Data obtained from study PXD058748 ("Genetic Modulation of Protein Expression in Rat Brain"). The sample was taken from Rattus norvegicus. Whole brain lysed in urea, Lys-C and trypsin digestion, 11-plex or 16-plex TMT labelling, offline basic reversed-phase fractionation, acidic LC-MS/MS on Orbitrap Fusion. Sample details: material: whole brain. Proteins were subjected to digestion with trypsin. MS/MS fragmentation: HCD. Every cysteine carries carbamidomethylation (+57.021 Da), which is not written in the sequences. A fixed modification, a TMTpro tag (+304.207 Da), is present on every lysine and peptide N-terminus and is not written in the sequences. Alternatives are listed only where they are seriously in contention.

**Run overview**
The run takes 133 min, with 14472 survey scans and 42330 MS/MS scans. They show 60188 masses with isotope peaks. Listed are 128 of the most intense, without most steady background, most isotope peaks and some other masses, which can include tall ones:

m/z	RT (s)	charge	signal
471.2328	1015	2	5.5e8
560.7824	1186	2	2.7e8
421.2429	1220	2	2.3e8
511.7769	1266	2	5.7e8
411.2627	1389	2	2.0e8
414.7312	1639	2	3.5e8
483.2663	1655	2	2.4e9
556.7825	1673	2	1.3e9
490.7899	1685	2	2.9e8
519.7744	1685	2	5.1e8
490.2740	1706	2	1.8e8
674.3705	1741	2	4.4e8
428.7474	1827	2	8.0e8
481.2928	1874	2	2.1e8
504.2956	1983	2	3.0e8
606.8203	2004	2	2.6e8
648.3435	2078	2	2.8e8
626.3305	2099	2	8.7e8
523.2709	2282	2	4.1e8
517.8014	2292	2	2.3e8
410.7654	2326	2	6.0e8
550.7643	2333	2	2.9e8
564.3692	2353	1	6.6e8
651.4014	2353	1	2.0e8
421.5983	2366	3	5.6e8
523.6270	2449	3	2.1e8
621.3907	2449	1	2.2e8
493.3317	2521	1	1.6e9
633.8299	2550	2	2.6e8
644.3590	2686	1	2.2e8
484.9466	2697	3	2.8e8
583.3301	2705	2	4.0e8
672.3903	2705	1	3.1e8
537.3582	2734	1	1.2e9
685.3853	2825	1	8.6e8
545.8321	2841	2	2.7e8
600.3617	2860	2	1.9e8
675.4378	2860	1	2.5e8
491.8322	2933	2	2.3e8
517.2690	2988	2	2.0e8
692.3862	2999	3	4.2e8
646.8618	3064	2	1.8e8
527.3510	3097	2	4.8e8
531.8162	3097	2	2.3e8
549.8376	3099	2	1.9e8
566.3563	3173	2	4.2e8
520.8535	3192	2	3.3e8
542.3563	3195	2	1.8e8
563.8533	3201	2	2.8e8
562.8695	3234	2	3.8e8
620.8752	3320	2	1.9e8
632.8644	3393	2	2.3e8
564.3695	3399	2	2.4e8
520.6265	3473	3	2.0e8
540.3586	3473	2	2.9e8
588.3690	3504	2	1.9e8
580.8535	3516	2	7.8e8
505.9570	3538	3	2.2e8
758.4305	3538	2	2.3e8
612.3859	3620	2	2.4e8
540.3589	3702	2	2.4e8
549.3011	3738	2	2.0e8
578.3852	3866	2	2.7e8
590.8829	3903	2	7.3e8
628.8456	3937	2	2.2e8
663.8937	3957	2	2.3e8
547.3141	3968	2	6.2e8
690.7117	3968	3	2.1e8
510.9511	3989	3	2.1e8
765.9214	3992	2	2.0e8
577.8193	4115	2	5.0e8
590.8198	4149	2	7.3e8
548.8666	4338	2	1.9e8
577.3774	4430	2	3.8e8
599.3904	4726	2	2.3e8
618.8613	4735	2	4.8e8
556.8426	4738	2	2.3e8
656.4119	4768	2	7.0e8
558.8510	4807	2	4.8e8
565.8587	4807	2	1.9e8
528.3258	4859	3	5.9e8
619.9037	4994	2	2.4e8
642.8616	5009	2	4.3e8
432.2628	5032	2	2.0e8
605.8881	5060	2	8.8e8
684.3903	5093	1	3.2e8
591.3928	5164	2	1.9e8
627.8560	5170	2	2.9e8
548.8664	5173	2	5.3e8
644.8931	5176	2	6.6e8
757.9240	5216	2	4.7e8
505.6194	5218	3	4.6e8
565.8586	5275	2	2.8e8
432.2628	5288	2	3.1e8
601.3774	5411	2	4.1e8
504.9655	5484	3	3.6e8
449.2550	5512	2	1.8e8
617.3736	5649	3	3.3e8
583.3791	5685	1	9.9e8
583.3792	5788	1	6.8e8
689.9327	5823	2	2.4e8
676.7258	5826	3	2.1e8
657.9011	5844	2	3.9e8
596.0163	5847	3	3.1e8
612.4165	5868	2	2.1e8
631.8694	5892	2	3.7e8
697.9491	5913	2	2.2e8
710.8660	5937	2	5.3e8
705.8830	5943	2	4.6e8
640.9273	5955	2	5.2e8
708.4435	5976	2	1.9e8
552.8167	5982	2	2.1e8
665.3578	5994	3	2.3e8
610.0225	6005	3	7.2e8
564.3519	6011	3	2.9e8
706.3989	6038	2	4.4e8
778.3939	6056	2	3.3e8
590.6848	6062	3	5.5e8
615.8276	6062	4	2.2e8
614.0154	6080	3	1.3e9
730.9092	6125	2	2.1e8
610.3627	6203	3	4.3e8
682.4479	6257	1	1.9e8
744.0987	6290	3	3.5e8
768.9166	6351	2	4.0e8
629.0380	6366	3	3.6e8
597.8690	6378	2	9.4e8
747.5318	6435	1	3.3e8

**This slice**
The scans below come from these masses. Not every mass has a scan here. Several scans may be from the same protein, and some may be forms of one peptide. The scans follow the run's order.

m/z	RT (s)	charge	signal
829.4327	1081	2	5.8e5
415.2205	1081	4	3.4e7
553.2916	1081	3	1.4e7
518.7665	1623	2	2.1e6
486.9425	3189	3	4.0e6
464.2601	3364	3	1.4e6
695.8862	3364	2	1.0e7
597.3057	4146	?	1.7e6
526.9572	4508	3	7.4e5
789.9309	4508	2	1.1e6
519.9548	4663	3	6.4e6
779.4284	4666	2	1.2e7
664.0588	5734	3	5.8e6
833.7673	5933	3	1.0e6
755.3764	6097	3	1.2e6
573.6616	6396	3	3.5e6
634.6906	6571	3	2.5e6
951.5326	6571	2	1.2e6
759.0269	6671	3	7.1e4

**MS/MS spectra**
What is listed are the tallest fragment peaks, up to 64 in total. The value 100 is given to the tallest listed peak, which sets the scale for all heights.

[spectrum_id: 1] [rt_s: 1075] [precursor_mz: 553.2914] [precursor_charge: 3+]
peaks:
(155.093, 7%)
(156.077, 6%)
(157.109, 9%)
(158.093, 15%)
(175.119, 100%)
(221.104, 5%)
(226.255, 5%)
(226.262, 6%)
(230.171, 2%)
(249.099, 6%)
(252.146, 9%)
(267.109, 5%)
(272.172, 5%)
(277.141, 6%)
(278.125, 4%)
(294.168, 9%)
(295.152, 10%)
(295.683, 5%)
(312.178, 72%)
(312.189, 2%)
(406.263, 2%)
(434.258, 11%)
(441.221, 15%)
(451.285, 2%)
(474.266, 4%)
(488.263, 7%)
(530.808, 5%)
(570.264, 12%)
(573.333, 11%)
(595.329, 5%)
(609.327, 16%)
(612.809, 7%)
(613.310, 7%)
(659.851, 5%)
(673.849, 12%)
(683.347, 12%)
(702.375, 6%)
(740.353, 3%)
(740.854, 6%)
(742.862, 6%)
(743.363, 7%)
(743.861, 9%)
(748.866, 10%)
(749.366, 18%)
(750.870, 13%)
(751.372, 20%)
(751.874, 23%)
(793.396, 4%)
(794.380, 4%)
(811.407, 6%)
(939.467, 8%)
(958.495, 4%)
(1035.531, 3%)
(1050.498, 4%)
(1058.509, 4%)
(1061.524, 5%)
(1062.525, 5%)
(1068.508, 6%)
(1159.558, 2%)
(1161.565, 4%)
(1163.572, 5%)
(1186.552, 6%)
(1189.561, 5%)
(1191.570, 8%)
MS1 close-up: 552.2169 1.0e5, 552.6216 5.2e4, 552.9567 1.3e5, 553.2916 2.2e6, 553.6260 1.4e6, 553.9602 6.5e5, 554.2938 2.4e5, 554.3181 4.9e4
Assignments: y1-H2O at 157.109 | y1-NH3 at 158.093 | y1 at 175.119 | int. EH-H2O at 249.099 | int. EH at 267.109 | y2-H2O at 294.168 | y2-NH3 at 295.152 | b2 2+ at 295.683 | y2 at 312.178 | a1 at 406.263 | b1 at 434.258 | y3 at 441.221 | b5 2+ at 488.263 | y4 at 570.264 | b2-NH3 at 573.333 | b7 2+ at 609.327 | y9 2+ at 612.809 | y9 2+ isotope at 613.310 | b8 2+ at 673.849 | y5 at 683.347 | b3-NH3 at 702.375 | y6-H2O at 793.396 | y6-NH3 at 794.380 | y6 at 811.407 | y7 at 939.467 | b5-NH3 at 958.495 | y8-H2O at 1050.498 | y8 at 1068.508
Peptide: EREQQIEEHR 99%

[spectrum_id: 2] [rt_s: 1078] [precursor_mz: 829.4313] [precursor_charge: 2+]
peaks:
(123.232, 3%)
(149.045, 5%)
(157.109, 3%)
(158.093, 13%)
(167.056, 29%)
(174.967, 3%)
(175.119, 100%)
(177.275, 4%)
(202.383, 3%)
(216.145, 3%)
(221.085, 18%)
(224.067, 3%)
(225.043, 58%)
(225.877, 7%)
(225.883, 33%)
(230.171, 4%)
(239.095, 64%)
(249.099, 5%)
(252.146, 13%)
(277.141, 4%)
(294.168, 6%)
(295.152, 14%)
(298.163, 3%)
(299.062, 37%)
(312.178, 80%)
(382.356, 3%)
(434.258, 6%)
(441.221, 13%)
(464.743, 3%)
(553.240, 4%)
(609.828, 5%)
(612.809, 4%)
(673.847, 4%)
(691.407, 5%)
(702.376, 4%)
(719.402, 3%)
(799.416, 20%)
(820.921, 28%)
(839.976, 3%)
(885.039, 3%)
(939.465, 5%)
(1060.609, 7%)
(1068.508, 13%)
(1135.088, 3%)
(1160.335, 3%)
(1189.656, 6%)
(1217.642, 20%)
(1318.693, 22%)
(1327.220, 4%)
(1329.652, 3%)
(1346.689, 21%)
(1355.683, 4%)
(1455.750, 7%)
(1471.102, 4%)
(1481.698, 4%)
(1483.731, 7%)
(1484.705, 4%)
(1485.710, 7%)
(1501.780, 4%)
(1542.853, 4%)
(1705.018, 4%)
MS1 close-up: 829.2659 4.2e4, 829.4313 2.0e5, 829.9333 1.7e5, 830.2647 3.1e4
The same neutral mass as scan 1, in a different charge state and at about the same time. Shared peaks include that scan's b1, b8 2+, y1, y2, y3, y7, y8 and y9 2+.
Assignments: y1-H2O at 157.109 | y1-NH3 at 158.093 | y1 at 175.119 | y2-H2O at 294.168 | y2-NH3 at 295.152 | y2 at 312.178 | b1 at 434.258 | y3 at 441.221 | y4-NH3 at 553.240 | y9 2+ at 612.809 | b8 2+ at 673.847 | a3 at 691.407 | b3-NH3 at 702.376 | b3 at 719.402 | precursor-NH3 2+ at 820.921 | y7 at 939.465 | y8 at 1068.508 | a7 at 1189.656 | b7 at 1217.642 | a8 at 1318.693 | b8-NH3 at 1329.652 | b8 at 1346.689
Peptide: EREQQIEEHR 95%

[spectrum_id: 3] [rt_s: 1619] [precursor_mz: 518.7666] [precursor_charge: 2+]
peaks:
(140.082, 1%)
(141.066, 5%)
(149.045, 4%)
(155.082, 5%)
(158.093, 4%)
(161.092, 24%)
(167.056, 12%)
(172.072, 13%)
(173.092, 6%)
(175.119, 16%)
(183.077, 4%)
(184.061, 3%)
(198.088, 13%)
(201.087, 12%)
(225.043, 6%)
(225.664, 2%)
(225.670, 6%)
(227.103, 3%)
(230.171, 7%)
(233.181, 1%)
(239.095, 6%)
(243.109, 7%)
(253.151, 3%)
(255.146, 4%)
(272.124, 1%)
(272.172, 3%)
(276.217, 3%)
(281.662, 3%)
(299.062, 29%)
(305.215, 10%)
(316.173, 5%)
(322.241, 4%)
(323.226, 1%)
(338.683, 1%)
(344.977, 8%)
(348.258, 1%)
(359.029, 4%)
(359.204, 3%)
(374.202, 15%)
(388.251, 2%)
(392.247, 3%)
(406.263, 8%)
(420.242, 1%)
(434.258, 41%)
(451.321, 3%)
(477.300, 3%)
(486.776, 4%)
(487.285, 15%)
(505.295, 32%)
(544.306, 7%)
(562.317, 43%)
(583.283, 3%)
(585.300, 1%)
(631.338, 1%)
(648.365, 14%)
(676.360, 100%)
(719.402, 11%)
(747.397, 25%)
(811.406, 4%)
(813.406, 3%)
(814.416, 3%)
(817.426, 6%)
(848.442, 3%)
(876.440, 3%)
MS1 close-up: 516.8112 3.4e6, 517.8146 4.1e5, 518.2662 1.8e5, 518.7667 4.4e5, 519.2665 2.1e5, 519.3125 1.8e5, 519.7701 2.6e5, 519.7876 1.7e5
Assignments: y2 at 161.092 | int. GN at 172.072 | int. AE-CO at 173.092 | int. AE-H2O at 183.077 | int. AE at 201.087 | int. AGN at 243.109 | y3-H2O at 272.124 | cleaved tag at 305.215 | a1 at 406.263 | b1 at 434.258 | a2 at 477.300 | b2-H2O at 487.285 | b2 at 505.295 | b3-H2O at 544.306 | b3 at 562.317 | a4 at 648.365 | b4 at 676.360 | a5 at 719.402 | b5 at 747.397 | a6 at 848.442 | b6 at 876.440
Peptide: EAGNAEAA 75%

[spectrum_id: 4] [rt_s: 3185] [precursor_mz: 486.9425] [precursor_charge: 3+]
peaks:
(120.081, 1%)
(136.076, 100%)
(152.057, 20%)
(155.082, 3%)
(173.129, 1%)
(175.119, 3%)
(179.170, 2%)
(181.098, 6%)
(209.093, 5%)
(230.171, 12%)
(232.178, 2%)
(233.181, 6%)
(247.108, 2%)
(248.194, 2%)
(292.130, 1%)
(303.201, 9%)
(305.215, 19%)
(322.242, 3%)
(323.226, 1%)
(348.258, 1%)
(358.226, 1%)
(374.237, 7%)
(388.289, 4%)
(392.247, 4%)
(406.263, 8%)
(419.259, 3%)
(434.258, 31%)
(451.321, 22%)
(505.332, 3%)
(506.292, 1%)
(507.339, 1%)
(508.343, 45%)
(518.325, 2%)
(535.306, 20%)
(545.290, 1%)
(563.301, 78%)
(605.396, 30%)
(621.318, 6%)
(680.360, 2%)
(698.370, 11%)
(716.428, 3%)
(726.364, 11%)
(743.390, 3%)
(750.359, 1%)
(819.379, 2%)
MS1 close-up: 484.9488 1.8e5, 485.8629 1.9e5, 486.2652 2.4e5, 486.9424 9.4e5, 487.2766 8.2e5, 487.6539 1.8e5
Assignments: immonium Y at 136.076 | int. PG at 155.082 | int. YQ at 292.130 | y3 2+ at 303.201 | cleaved tag at 305.215 | a1 at 406.263 | b1 at 434.258 | y1 at 451.321 | y2 at 508.343 | a2 at 535.306 | b2-H2O at 545.290 | b2 at 563.301 | y3 at 605.396 | a3 at 698.370 | y4-NH3 at 716.428 | b3 at 726.364
Peptide: EEYQPGK 95%

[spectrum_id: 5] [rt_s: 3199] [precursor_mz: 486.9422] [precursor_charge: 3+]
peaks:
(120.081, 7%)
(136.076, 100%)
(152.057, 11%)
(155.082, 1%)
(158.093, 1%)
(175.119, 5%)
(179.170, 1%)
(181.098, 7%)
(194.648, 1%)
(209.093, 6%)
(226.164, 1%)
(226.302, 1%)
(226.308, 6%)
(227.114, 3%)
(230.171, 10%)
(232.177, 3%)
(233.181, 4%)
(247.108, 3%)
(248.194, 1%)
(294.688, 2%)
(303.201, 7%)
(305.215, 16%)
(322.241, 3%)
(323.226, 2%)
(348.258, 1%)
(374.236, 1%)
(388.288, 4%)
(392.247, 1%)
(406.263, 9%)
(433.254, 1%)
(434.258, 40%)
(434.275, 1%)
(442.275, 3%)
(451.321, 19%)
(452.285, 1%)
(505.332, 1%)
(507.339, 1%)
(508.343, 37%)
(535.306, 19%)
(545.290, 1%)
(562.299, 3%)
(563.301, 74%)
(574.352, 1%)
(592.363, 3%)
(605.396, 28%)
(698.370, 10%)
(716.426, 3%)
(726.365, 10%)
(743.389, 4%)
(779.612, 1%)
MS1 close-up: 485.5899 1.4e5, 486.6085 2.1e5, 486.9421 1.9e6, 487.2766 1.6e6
Same precursor as scan 4 and at about the same time. Recurring here: scan 4's b1, b2, b3, y1, y2, y3 and y3 2+.
Assignments: immonium Y at 136.076 | int. PG at 155.082 | y1 2+ at 226.164 | y3-NH3 2+ at 294.688 | y3 2+ at 303.201 | cleaved tag at 305.215 | a1 at 406.263 | b1 at 434.258 | y1 at 451.321 | y2 at 508.343 | a2 at 535.306 | b2-H2O at 545.290 | b2 at 563.301 | y3 at 605.396 | a3 at 698.370 | y4-NH3 at 716.426 | b3 at 726.365
Peptide: EEYQPGK 90%

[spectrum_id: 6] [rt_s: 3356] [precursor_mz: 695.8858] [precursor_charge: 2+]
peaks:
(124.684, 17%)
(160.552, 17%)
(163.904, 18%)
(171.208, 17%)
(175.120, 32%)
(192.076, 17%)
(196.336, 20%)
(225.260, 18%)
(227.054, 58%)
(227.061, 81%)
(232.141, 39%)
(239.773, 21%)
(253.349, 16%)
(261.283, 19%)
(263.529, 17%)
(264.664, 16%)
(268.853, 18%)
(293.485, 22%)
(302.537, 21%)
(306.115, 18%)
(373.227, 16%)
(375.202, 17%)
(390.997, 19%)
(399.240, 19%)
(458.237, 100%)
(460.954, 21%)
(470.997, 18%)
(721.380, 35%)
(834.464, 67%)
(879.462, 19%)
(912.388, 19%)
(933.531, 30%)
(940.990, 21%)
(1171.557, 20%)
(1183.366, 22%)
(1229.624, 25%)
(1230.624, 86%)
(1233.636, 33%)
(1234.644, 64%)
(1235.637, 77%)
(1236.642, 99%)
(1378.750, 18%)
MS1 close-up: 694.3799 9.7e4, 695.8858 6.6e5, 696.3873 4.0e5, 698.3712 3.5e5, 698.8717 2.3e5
Assignments: y1 at 175.120 | y2 at 232.141 | y4 at 458.237 | b5 at 721.380 | b6 at 834.464 | b7 at 933.531
Peptide: TGNGSLVPEGR 98%

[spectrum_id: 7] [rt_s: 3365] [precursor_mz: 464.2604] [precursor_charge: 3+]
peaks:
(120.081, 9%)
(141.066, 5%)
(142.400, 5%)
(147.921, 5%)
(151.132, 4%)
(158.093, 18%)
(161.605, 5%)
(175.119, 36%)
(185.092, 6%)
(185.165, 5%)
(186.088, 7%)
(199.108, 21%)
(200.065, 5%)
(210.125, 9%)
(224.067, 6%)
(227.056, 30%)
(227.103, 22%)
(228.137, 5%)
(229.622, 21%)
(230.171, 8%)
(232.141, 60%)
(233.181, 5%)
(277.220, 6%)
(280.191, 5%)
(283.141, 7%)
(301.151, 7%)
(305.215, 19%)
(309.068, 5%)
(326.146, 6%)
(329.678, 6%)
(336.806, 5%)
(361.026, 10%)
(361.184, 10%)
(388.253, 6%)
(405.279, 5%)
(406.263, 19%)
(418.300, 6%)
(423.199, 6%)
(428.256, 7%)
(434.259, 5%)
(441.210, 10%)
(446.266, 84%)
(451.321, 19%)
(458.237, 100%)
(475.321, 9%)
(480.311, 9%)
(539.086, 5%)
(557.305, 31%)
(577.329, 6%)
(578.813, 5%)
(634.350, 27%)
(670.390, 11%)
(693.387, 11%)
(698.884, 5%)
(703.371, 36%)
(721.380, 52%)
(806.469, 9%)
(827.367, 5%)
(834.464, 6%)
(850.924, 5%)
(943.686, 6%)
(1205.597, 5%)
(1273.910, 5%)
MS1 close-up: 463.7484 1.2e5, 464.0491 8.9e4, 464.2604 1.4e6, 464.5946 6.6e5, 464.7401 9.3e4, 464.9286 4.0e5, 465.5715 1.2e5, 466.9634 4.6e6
Same neutral mass as scan 6, at another charge and at about the same time. Recurring here: scan 6's b5, b6, y1, y2 and y4.
Assignments: y1-NH3 at 158.093 | y1 at 175.119 | int. PE-CO at 199.108 | int. PE at 227.103 | y4 2+ at 229.622 | y2 at 232.141 | cleaved tag at 305.215 | y3 at 361.184 | b1 at 406.263 | y4-NH3 at 441.210 | y4 at 458.237 | y5 at 557.305 | b3 at 577.329 | b4 at 634.350 | y6 at 670.390 | a5 at 693.387 | b5-H2O at 703.371 | b5 at 721.380 | a6 at 806.469 | b6 at 834.464
Peptide: TGNGSLVPEGR 99%

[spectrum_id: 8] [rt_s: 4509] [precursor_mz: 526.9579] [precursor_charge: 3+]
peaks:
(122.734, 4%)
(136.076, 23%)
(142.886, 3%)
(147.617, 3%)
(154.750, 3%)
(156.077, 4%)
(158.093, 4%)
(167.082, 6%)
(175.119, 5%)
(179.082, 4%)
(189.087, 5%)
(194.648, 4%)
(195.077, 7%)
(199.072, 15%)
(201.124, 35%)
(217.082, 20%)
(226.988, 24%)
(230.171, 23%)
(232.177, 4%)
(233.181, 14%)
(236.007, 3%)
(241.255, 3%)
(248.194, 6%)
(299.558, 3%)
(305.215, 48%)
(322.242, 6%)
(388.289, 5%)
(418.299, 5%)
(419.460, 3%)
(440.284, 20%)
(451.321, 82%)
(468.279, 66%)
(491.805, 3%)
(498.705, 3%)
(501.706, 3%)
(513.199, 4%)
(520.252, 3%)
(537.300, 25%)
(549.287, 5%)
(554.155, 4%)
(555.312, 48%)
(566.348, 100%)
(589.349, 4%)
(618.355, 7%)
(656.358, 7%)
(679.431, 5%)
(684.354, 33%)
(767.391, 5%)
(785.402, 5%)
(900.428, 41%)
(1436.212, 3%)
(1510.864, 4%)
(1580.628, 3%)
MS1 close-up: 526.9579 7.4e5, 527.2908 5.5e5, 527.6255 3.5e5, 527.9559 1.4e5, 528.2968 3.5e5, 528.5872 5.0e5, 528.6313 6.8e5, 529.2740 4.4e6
Assignments: immonium Y at 136.076 | int. SE-CO at 189.087 | int. SE-H2O at 199.072 | int. SE at 217.082 | cleaved tag at 305.215 | a1 at 440.284 | y1 at 451.321 | b1 at 468.279 | b2-H2O at 537.300 | b2 at 555.312 | y2 at 566.348 | a3 at 656.358 | y3 at 679.431 | b3 at 684.354 | b4-H2O at 767.391 | b4 at 785.402 | b5 at 900.428
Peptide: YSETDLDK 99%

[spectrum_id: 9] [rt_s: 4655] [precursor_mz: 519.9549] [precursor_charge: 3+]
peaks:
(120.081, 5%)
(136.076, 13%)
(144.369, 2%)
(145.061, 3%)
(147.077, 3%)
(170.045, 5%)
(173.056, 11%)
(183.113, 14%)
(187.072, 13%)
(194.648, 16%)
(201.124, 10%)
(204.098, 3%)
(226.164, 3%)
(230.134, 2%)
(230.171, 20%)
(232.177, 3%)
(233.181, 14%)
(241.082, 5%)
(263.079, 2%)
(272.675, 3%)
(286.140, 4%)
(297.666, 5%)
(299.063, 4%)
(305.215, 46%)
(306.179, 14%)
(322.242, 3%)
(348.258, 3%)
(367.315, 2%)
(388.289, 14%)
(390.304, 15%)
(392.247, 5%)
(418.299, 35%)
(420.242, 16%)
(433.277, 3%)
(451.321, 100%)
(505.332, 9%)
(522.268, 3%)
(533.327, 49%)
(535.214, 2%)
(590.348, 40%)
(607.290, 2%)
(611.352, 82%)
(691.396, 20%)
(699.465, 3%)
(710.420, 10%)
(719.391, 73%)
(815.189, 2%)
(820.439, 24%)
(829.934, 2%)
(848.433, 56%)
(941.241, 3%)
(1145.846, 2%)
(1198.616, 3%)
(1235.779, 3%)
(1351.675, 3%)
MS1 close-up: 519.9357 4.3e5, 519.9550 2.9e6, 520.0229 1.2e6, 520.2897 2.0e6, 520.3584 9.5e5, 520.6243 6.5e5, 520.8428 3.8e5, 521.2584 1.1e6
Assignments: int. DG-CO at 145.061 | int. DG at 173.056 | int. GE at 187.072 | y1 2+ at 226.164 | y2-NH3 2+ at 297.666 | cleaved tag at 305.215 | y2 2+ at 306.179 | a1 at 390.304 | b1 at 418.299 | y1 at 451.321 | a2 at 505.332 | b2 at 533.327 | b3 at 590.348 | y2 at 611.352 | a4 at 691.396 | y3 at 710.420 | b4 at 719.391 | a5 at 820.439 | b5 at 848.433
Peptide: LDGEEVCK 99%

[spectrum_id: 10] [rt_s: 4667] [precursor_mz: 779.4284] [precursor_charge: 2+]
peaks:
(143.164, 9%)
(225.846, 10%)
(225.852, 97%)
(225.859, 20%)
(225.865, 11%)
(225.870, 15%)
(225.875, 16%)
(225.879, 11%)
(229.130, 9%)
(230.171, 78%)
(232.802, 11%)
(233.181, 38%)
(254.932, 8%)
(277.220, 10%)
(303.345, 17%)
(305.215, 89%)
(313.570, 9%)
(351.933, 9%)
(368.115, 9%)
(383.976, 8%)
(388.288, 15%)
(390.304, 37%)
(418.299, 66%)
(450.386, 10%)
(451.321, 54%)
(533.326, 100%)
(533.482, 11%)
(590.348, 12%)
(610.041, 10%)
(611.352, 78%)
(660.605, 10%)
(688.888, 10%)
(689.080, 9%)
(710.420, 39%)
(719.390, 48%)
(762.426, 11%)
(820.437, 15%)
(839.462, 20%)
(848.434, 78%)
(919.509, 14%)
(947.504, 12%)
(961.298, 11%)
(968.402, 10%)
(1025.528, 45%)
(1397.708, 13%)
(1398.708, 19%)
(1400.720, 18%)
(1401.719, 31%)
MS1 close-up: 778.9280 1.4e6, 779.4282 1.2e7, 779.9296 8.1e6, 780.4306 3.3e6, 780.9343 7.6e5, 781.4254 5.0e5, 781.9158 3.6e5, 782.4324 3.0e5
Same neutral mass as scan 9, at another charge and at about the same time. Shared peaks include scan 9's b1, b2, b3, b4, b5, y1, y2 and y3.
Assignments: cleaved tag at 305.215 | a1 at 390.304 | b1 at 418.299 | y1 at 451.321 | b2 at 533.326 | b3 at 590.348 | y2 at 611.352 | y3 at 710.420 | b4 at 719.390 | a5 at 820.437 | y4 at 839.462 | b5 at 848.434 | a6 at 919.509 | b6 at 947.504 | y6 at 1025.528
Peptide: LDGEEVCK 99%

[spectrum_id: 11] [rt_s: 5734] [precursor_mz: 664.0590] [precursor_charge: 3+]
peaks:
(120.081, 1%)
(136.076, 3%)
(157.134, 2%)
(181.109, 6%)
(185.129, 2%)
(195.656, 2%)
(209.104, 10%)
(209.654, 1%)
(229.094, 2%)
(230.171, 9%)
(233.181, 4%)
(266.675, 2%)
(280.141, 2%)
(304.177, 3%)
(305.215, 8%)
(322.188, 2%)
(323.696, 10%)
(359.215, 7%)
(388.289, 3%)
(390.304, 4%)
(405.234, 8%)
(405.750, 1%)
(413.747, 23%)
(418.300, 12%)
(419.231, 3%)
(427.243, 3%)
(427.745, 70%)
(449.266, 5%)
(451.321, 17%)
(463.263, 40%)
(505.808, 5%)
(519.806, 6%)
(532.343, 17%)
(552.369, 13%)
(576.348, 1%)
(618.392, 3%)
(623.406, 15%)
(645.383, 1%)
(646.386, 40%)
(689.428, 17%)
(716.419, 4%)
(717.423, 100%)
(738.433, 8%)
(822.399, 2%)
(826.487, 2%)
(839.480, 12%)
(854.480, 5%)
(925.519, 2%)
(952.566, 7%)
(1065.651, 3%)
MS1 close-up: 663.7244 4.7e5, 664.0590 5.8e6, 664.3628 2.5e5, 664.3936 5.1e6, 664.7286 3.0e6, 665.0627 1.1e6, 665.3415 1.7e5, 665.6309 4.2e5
Assignments: int. LA-CO at 157.134 | int. AH-CO at 181.109 | int. LA at 185.129 | int. AH at 209.104 | cleaved tag at 305.215 | int. LAH at 322.188 | y5 2+ at 359.215 | y6-NH3 2+ at 419.231 | y6 2+ at 427.745 | y7 2+ at 463.263 | y8 2+ at 519.806 | y10 2+ at 646.386 | y5 at 717.423 | y6 at 854.480 | y7 at 925.519 | b6 at 952.566 | b7 at 1065.651
Peptide: AEPPRPLAHLCRLR 55%

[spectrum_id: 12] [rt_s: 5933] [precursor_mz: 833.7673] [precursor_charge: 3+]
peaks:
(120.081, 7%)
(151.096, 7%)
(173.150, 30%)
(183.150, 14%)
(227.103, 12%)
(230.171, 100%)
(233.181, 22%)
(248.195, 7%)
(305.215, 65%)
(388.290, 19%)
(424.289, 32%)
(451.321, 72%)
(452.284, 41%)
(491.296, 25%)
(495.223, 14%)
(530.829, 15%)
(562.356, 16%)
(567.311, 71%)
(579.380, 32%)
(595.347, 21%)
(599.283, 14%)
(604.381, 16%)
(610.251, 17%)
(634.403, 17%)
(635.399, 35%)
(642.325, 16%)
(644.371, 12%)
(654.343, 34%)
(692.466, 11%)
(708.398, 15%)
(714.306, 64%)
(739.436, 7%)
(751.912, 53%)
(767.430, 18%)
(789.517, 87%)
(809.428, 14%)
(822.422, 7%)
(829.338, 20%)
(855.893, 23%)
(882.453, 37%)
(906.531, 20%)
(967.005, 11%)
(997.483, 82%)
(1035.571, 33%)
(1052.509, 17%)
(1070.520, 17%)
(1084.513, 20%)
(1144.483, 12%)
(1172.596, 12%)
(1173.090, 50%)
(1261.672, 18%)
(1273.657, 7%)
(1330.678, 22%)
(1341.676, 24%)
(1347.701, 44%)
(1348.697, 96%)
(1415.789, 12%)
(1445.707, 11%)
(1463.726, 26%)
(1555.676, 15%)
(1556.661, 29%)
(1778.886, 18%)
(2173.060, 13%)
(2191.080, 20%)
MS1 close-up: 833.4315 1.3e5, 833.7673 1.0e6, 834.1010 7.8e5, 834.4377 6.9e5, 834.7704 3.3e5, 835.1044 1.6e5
Assignments: immonium F at 120.081 | int. PE at 227.103 | cleaved tag at 305.215 | a1 at 424.289 | y1 at 451.321 | b1 at 452.284 | y6 2+ at 530.829 | y2-NH3 at 562.356 | b2 at 567.311 | y2 at 579.380 | y7 2+ at 595.347 | b3 at 654.343 | y3 at 692.466 | y9 2+ at 708.398 | a4 at 739.436 | y10 2+ at 751.912 | b4 at 767.430 | y4 at 789.517 | y11 2+ at 809.428 | b12 2+ at 855.893 | b5 at 882.453 | y14 2+ at 967.005 | b6 at 997.483 | b7 at 1084.513 | y9 at 1415.789
Peptide: FDSLDDSPEERDPLQK 99%

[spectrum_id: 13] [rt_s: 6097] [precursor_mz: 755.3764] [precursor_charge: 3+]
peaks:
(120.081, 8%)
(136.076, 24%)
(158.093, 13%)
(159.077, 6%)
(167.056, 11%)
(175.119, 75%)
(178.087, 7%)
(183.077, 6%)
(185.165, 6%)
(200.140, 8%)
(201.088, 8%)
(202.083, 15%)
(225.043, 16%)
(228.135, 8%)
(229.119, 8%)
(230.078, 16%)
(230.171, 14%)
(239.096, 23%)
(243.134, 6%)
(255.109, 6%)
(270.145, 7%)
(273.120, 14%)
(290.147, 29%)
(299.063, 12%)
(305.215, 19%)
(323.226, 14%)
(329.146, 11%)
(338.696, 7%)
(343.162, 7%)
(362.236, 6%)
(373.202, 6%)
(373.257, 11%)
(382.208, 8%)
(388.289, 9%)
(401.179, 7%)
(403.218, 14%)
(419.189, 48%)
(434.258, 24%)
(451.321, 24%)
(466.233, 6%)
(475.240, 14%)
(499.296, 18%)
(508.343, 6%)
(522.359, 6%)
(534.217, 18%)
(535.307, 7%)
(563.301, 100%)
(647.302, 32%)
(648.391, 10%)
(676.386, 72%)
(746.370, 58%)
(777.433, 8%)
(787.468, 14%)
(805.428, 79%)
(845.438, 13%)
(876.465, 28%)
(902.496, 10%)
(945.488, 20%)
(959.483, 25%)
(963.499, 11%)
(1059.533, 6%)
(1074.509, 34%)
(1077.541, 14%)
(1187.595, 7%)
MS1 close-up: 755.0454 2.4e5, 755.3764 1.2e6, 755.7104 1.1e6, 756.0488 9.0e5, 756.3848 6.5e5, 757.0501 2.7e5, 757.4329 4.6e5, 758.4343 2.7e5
Assignments: y1-NH3 at 158.093 | int. AS at 159.077 | y1 at 175.119 | int. EA-H2O at 183.077 | int. NI-CO at 200.140 | int. EA at 201.088 | int. SN at 202.083 | int. NI at 228.135 | int. ID at 229.119 | int. DN at 230.078 | int. EI at 243.134 | y2-NH3 at 273.120 | y2 at 290.147 | cleaved tag at 305.215 | int. DNV at 329.146 | int. NID at 343.162 | y3-H2O at 401.179 | y3 at 419.189 | b1 at 434.258 | y4 at 534.217 | a2 at 535.307 | b2 at 563.301 | y5 at 647.302 | a3 at 648.391 | b3 at 676.386 | y6 at 746.370 | a4 at 777.433 | b4 at 805.428 | y7 at 845.438 | b5 at 876.465 | b6-H2O at 945.488 | y8 at 959.483 | b6 at 963.499 | b7-H2O at 1059.533 | y9 at 1074.509 | b7 at 1077.541 | y10 at 1187.595
Peptide: EEIEASNIDNVVLDEDR 90%

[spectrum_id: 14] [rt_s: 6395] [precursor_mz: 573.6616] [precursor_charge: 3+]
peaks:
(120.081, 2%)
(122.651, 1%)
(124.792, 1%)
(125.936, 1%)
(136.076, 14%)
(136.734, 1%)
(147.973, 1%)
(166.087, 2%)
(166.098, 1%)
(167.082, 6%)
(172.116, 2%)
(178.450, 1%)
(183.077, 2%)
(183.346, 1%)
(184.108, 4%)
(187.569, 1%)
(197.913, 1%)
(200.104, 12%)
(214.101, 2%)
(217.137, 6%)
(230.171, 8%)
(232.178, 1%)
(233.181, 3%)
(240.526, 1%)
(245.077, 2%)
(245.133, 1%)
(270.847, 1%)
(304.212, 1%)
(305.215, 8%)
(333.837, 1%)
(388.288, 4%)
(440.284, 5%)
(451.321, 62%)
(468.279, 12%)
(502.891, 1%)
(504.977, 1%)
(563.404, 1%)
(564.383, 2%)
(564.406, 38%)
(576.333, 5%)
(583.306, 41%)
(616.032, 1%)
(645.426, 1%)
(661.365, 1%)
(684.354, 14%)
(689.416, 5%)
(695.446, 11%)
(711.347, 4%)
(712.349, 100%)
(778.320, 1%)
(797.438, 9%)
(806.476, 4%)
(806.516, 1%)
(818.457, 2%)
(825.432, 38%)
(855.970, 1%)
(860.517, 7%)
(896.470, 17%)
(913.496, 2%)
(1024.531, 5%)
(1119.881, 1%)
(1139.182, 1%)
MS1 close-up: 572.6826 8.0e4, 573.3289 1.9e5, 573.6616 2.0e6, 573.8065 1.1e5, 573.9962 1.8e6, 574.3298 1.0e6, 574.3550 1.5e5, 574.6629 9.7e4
Assignments: immonium Y at 136.076 | int. AQ at 200.104 | int. ML-CO at 217.137 | int. DE at 245.077 | int. ML at 245.133 | cleaved tag at 305.215 | a1 at 440.284 | y1 at 451.321 | b1 at 468.279 | y2 at 564.406 | b2 at 583.306 | a3 at 684.354 | y3 at 695.446 | b3 at 712.349 | a4 at 797.438 | y4-NH3 at 806.476 | b4 at 825.432 | b5 at 896.470 | b6 at 1024.531
Peptide: YDELAQMLK 99%

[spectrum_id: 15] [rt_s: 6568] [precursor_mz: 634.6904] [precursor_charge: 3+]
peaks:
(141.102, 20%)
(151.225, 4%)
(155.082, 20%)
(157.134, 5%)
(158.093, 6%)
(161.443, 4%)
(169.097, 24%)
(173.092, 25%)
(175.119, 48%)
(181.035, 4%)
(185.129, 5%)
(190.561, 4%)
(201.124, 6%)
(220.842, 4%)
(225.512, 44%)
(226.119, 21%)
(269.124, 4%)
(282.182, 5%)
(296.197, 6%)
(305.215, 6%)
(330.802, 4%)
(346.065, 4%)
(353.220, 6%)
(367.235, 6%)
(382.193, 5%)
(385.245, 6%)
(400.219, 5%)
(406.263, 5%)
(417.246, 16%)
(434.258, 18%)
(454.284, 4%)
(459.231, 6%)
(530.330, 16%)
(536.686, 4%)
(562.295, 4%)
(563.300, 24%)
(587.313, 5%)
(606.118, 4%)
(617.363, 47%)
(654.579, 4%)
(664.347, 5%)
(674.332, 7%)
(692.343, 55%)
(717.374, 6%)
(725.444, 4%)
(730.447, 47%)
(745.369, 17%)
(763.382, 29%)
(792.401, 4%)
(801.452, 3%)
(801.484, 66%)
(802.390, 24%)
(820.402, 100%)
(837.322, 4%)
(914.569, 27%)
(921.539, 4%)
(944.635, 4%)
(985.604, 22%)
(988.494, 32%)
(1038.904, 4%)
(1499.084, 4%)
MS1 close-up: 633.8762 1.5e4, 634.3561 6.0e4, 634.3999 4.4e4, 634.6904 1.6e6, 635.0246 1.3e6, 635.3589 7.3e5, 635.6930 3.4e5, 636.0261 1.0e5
Assignments: int. PA-CO at 141.102 | int. GP at 155.082 | int. AL-CO at 157.134 | y1-NH3 at 158.093 | int. PA at 169.097 | y1 at 175.119 | int. AL at 185.129 | int. LS at 201.124 | int. AGP at 226.119 | int. PAL at 282.182 | cleaved tag at 305.215 | int. PALA at 353.220 | int. LALS at 385.245 | y3-NH3 at 400.219 | a1 at 406.263 | y3 at 417.246 | b1 at 434.258 | y4 at 530.330 | b2 at 563.300 | y5 at 617.363 | a3 at 664.347 | b3-H2O at 674.332 | b3 at 692.343 | y6 at 730.447 | b4-H2O at 745.369 | b4 at 763.382 | y7 at 801.484 | b5-H2O at 802.390 | b5 at 820.402 | y8 at 914.569 | y9 at 985.604 | b7 at 988.494
Peptide: EEEAGPALALSLIER 99%

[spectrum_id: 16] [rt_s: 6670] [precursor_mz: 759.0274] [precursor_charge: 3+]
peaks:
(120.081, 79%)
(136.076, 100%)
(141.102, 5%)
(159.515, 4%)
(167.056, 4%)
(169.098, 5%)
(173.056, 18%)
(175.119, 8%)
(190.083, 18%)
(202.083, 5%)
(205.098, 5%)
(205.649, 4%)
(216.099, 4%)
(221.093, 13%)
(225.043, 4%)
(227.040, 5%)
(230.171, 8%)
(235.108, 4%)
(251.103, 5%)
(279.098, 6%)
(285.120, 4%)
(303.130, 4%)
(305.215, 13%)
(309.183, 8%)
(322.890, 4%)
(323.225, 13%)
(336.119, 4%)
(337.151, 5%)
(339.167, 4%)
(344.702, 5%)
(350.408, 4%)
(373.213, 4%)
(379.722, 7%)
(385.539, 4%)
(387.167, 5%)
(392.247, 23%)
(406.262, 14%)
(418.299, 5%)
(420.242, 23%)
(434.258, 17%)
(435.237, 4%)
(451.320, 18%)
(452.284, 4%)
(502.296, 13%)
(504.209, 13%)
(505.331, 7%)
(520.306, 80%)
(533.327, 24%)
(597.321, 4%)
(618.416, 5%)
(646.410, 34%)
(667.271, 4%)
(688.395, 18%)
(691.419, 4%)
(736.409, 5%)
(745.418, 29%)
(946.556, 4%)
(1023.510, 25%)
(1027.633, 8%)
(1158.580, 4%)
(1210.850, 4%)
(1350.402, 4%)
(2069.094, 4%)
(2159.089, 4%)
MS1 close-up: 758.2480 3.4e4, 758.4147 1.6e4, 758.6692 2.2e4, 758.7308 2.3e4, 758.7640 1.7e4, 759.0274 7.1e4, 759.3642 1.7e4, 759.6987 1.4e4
Assignments: immonium F at 120.081 | immonium Y at 136.076 | int. PA-CO at 141.102 | int. PA at 169.098 | y2-NH3 at 173.056 | y2 at 190.083 | int. NS at 202.083 | int. GF at 205.098 | int. TN at 216.099 | int. GY at 221.093 | int. SF at 235.108 | int. YD-CO at 251.103 | int. YD at 279.098 | int. TNS-H2O at 285.120 | int. TNS at 303.130 | cleaved tag at 305.215 | int. GYD at 336.119 | y3 at 337.151 | b1 at 392.247 | b2-H2O at 502.296 | int. PAGYD at 504.209 | b2 at 520.306 | int. PAGYDY at 667.271 | b4 at 688.395 | b5 at 745.418 | b7 at 1023.510
Peptide: SQPAGYDYVGFTNSFFGN 90%

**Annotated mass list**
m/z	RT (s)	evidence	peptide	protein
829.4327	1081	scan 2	EREQQIEEHR	Dbn1
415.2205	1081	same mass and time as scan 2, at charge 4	EREQQIEEHR	Dbn1
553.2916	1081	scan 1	EREQQIEEHR	Dbn1
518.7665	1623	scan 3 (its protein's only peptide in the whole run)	EAGNAEAA (uncertain)	Mrpl1, if the peptide is right (rests on one peptide)
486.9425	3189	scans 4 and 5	EEYQPGK	RCG57798, isoform CRA_a (A6JHL9)
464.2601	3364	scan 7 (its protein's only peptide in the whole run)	TGNGSLVPEGR	Camk2g (rests on one peptide)
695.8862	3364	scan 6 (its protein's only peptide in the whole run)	TGNGSLVPEGR	Camk2g (rests on one peptide)
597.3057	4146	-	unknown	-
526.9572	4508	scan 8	YSETDLDK	RCG57798, isoform CRA_a (A6JHL9)
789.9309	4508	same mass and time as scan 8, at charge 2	YSETDLDK	RCG57798, isoform CRA_a (A6JHL9)
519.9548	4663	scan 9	LDGEEVCK	Dbn1
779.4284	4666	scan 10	LDGEEVCK	Dbn1
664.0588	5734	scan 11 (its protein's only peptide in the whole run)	AEPPRPLAHLCRLR (uncertain)	Asb2, if the peptide is right (rests on one peptide)
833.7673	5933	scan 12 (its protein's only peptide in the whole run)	FDSLDDSPEERDPLQK	Sdhaf4 (rests on one peptide)
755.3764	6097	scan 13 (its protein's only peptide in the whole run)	EEIEASNIDNVVLDEDR	Supt5h (rests on one peptide)
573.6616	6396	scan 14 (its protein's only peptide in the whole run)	YDELAQMLK	Mgll (rests on one peptide)
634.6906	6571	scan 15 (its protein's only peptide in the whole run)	EEEAGPALALSLIER	Plcd1 (rests on one peptide)
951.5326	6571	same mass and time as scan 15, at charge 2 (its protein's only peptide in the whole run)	EEEAGPALALSLIER	Plcd1 (rests on one peptide)
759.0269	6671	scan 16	SQPAGYDYVGFTNSFFGN	Spta1

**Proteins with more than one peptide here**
- Scans 1, 2, 9 and 10: 2 peptides of Drebrin (Dbn1, Q07266). These scans cover residues 227-236 and 430-437 of its 707 residues.
- Scans 4, 5 and 8: 2 peptides of RCG57798, isoform CRA_a (rCG_57798, A6JHL9). These scans cover residues 281-288 and 699-705 of its 923 residues.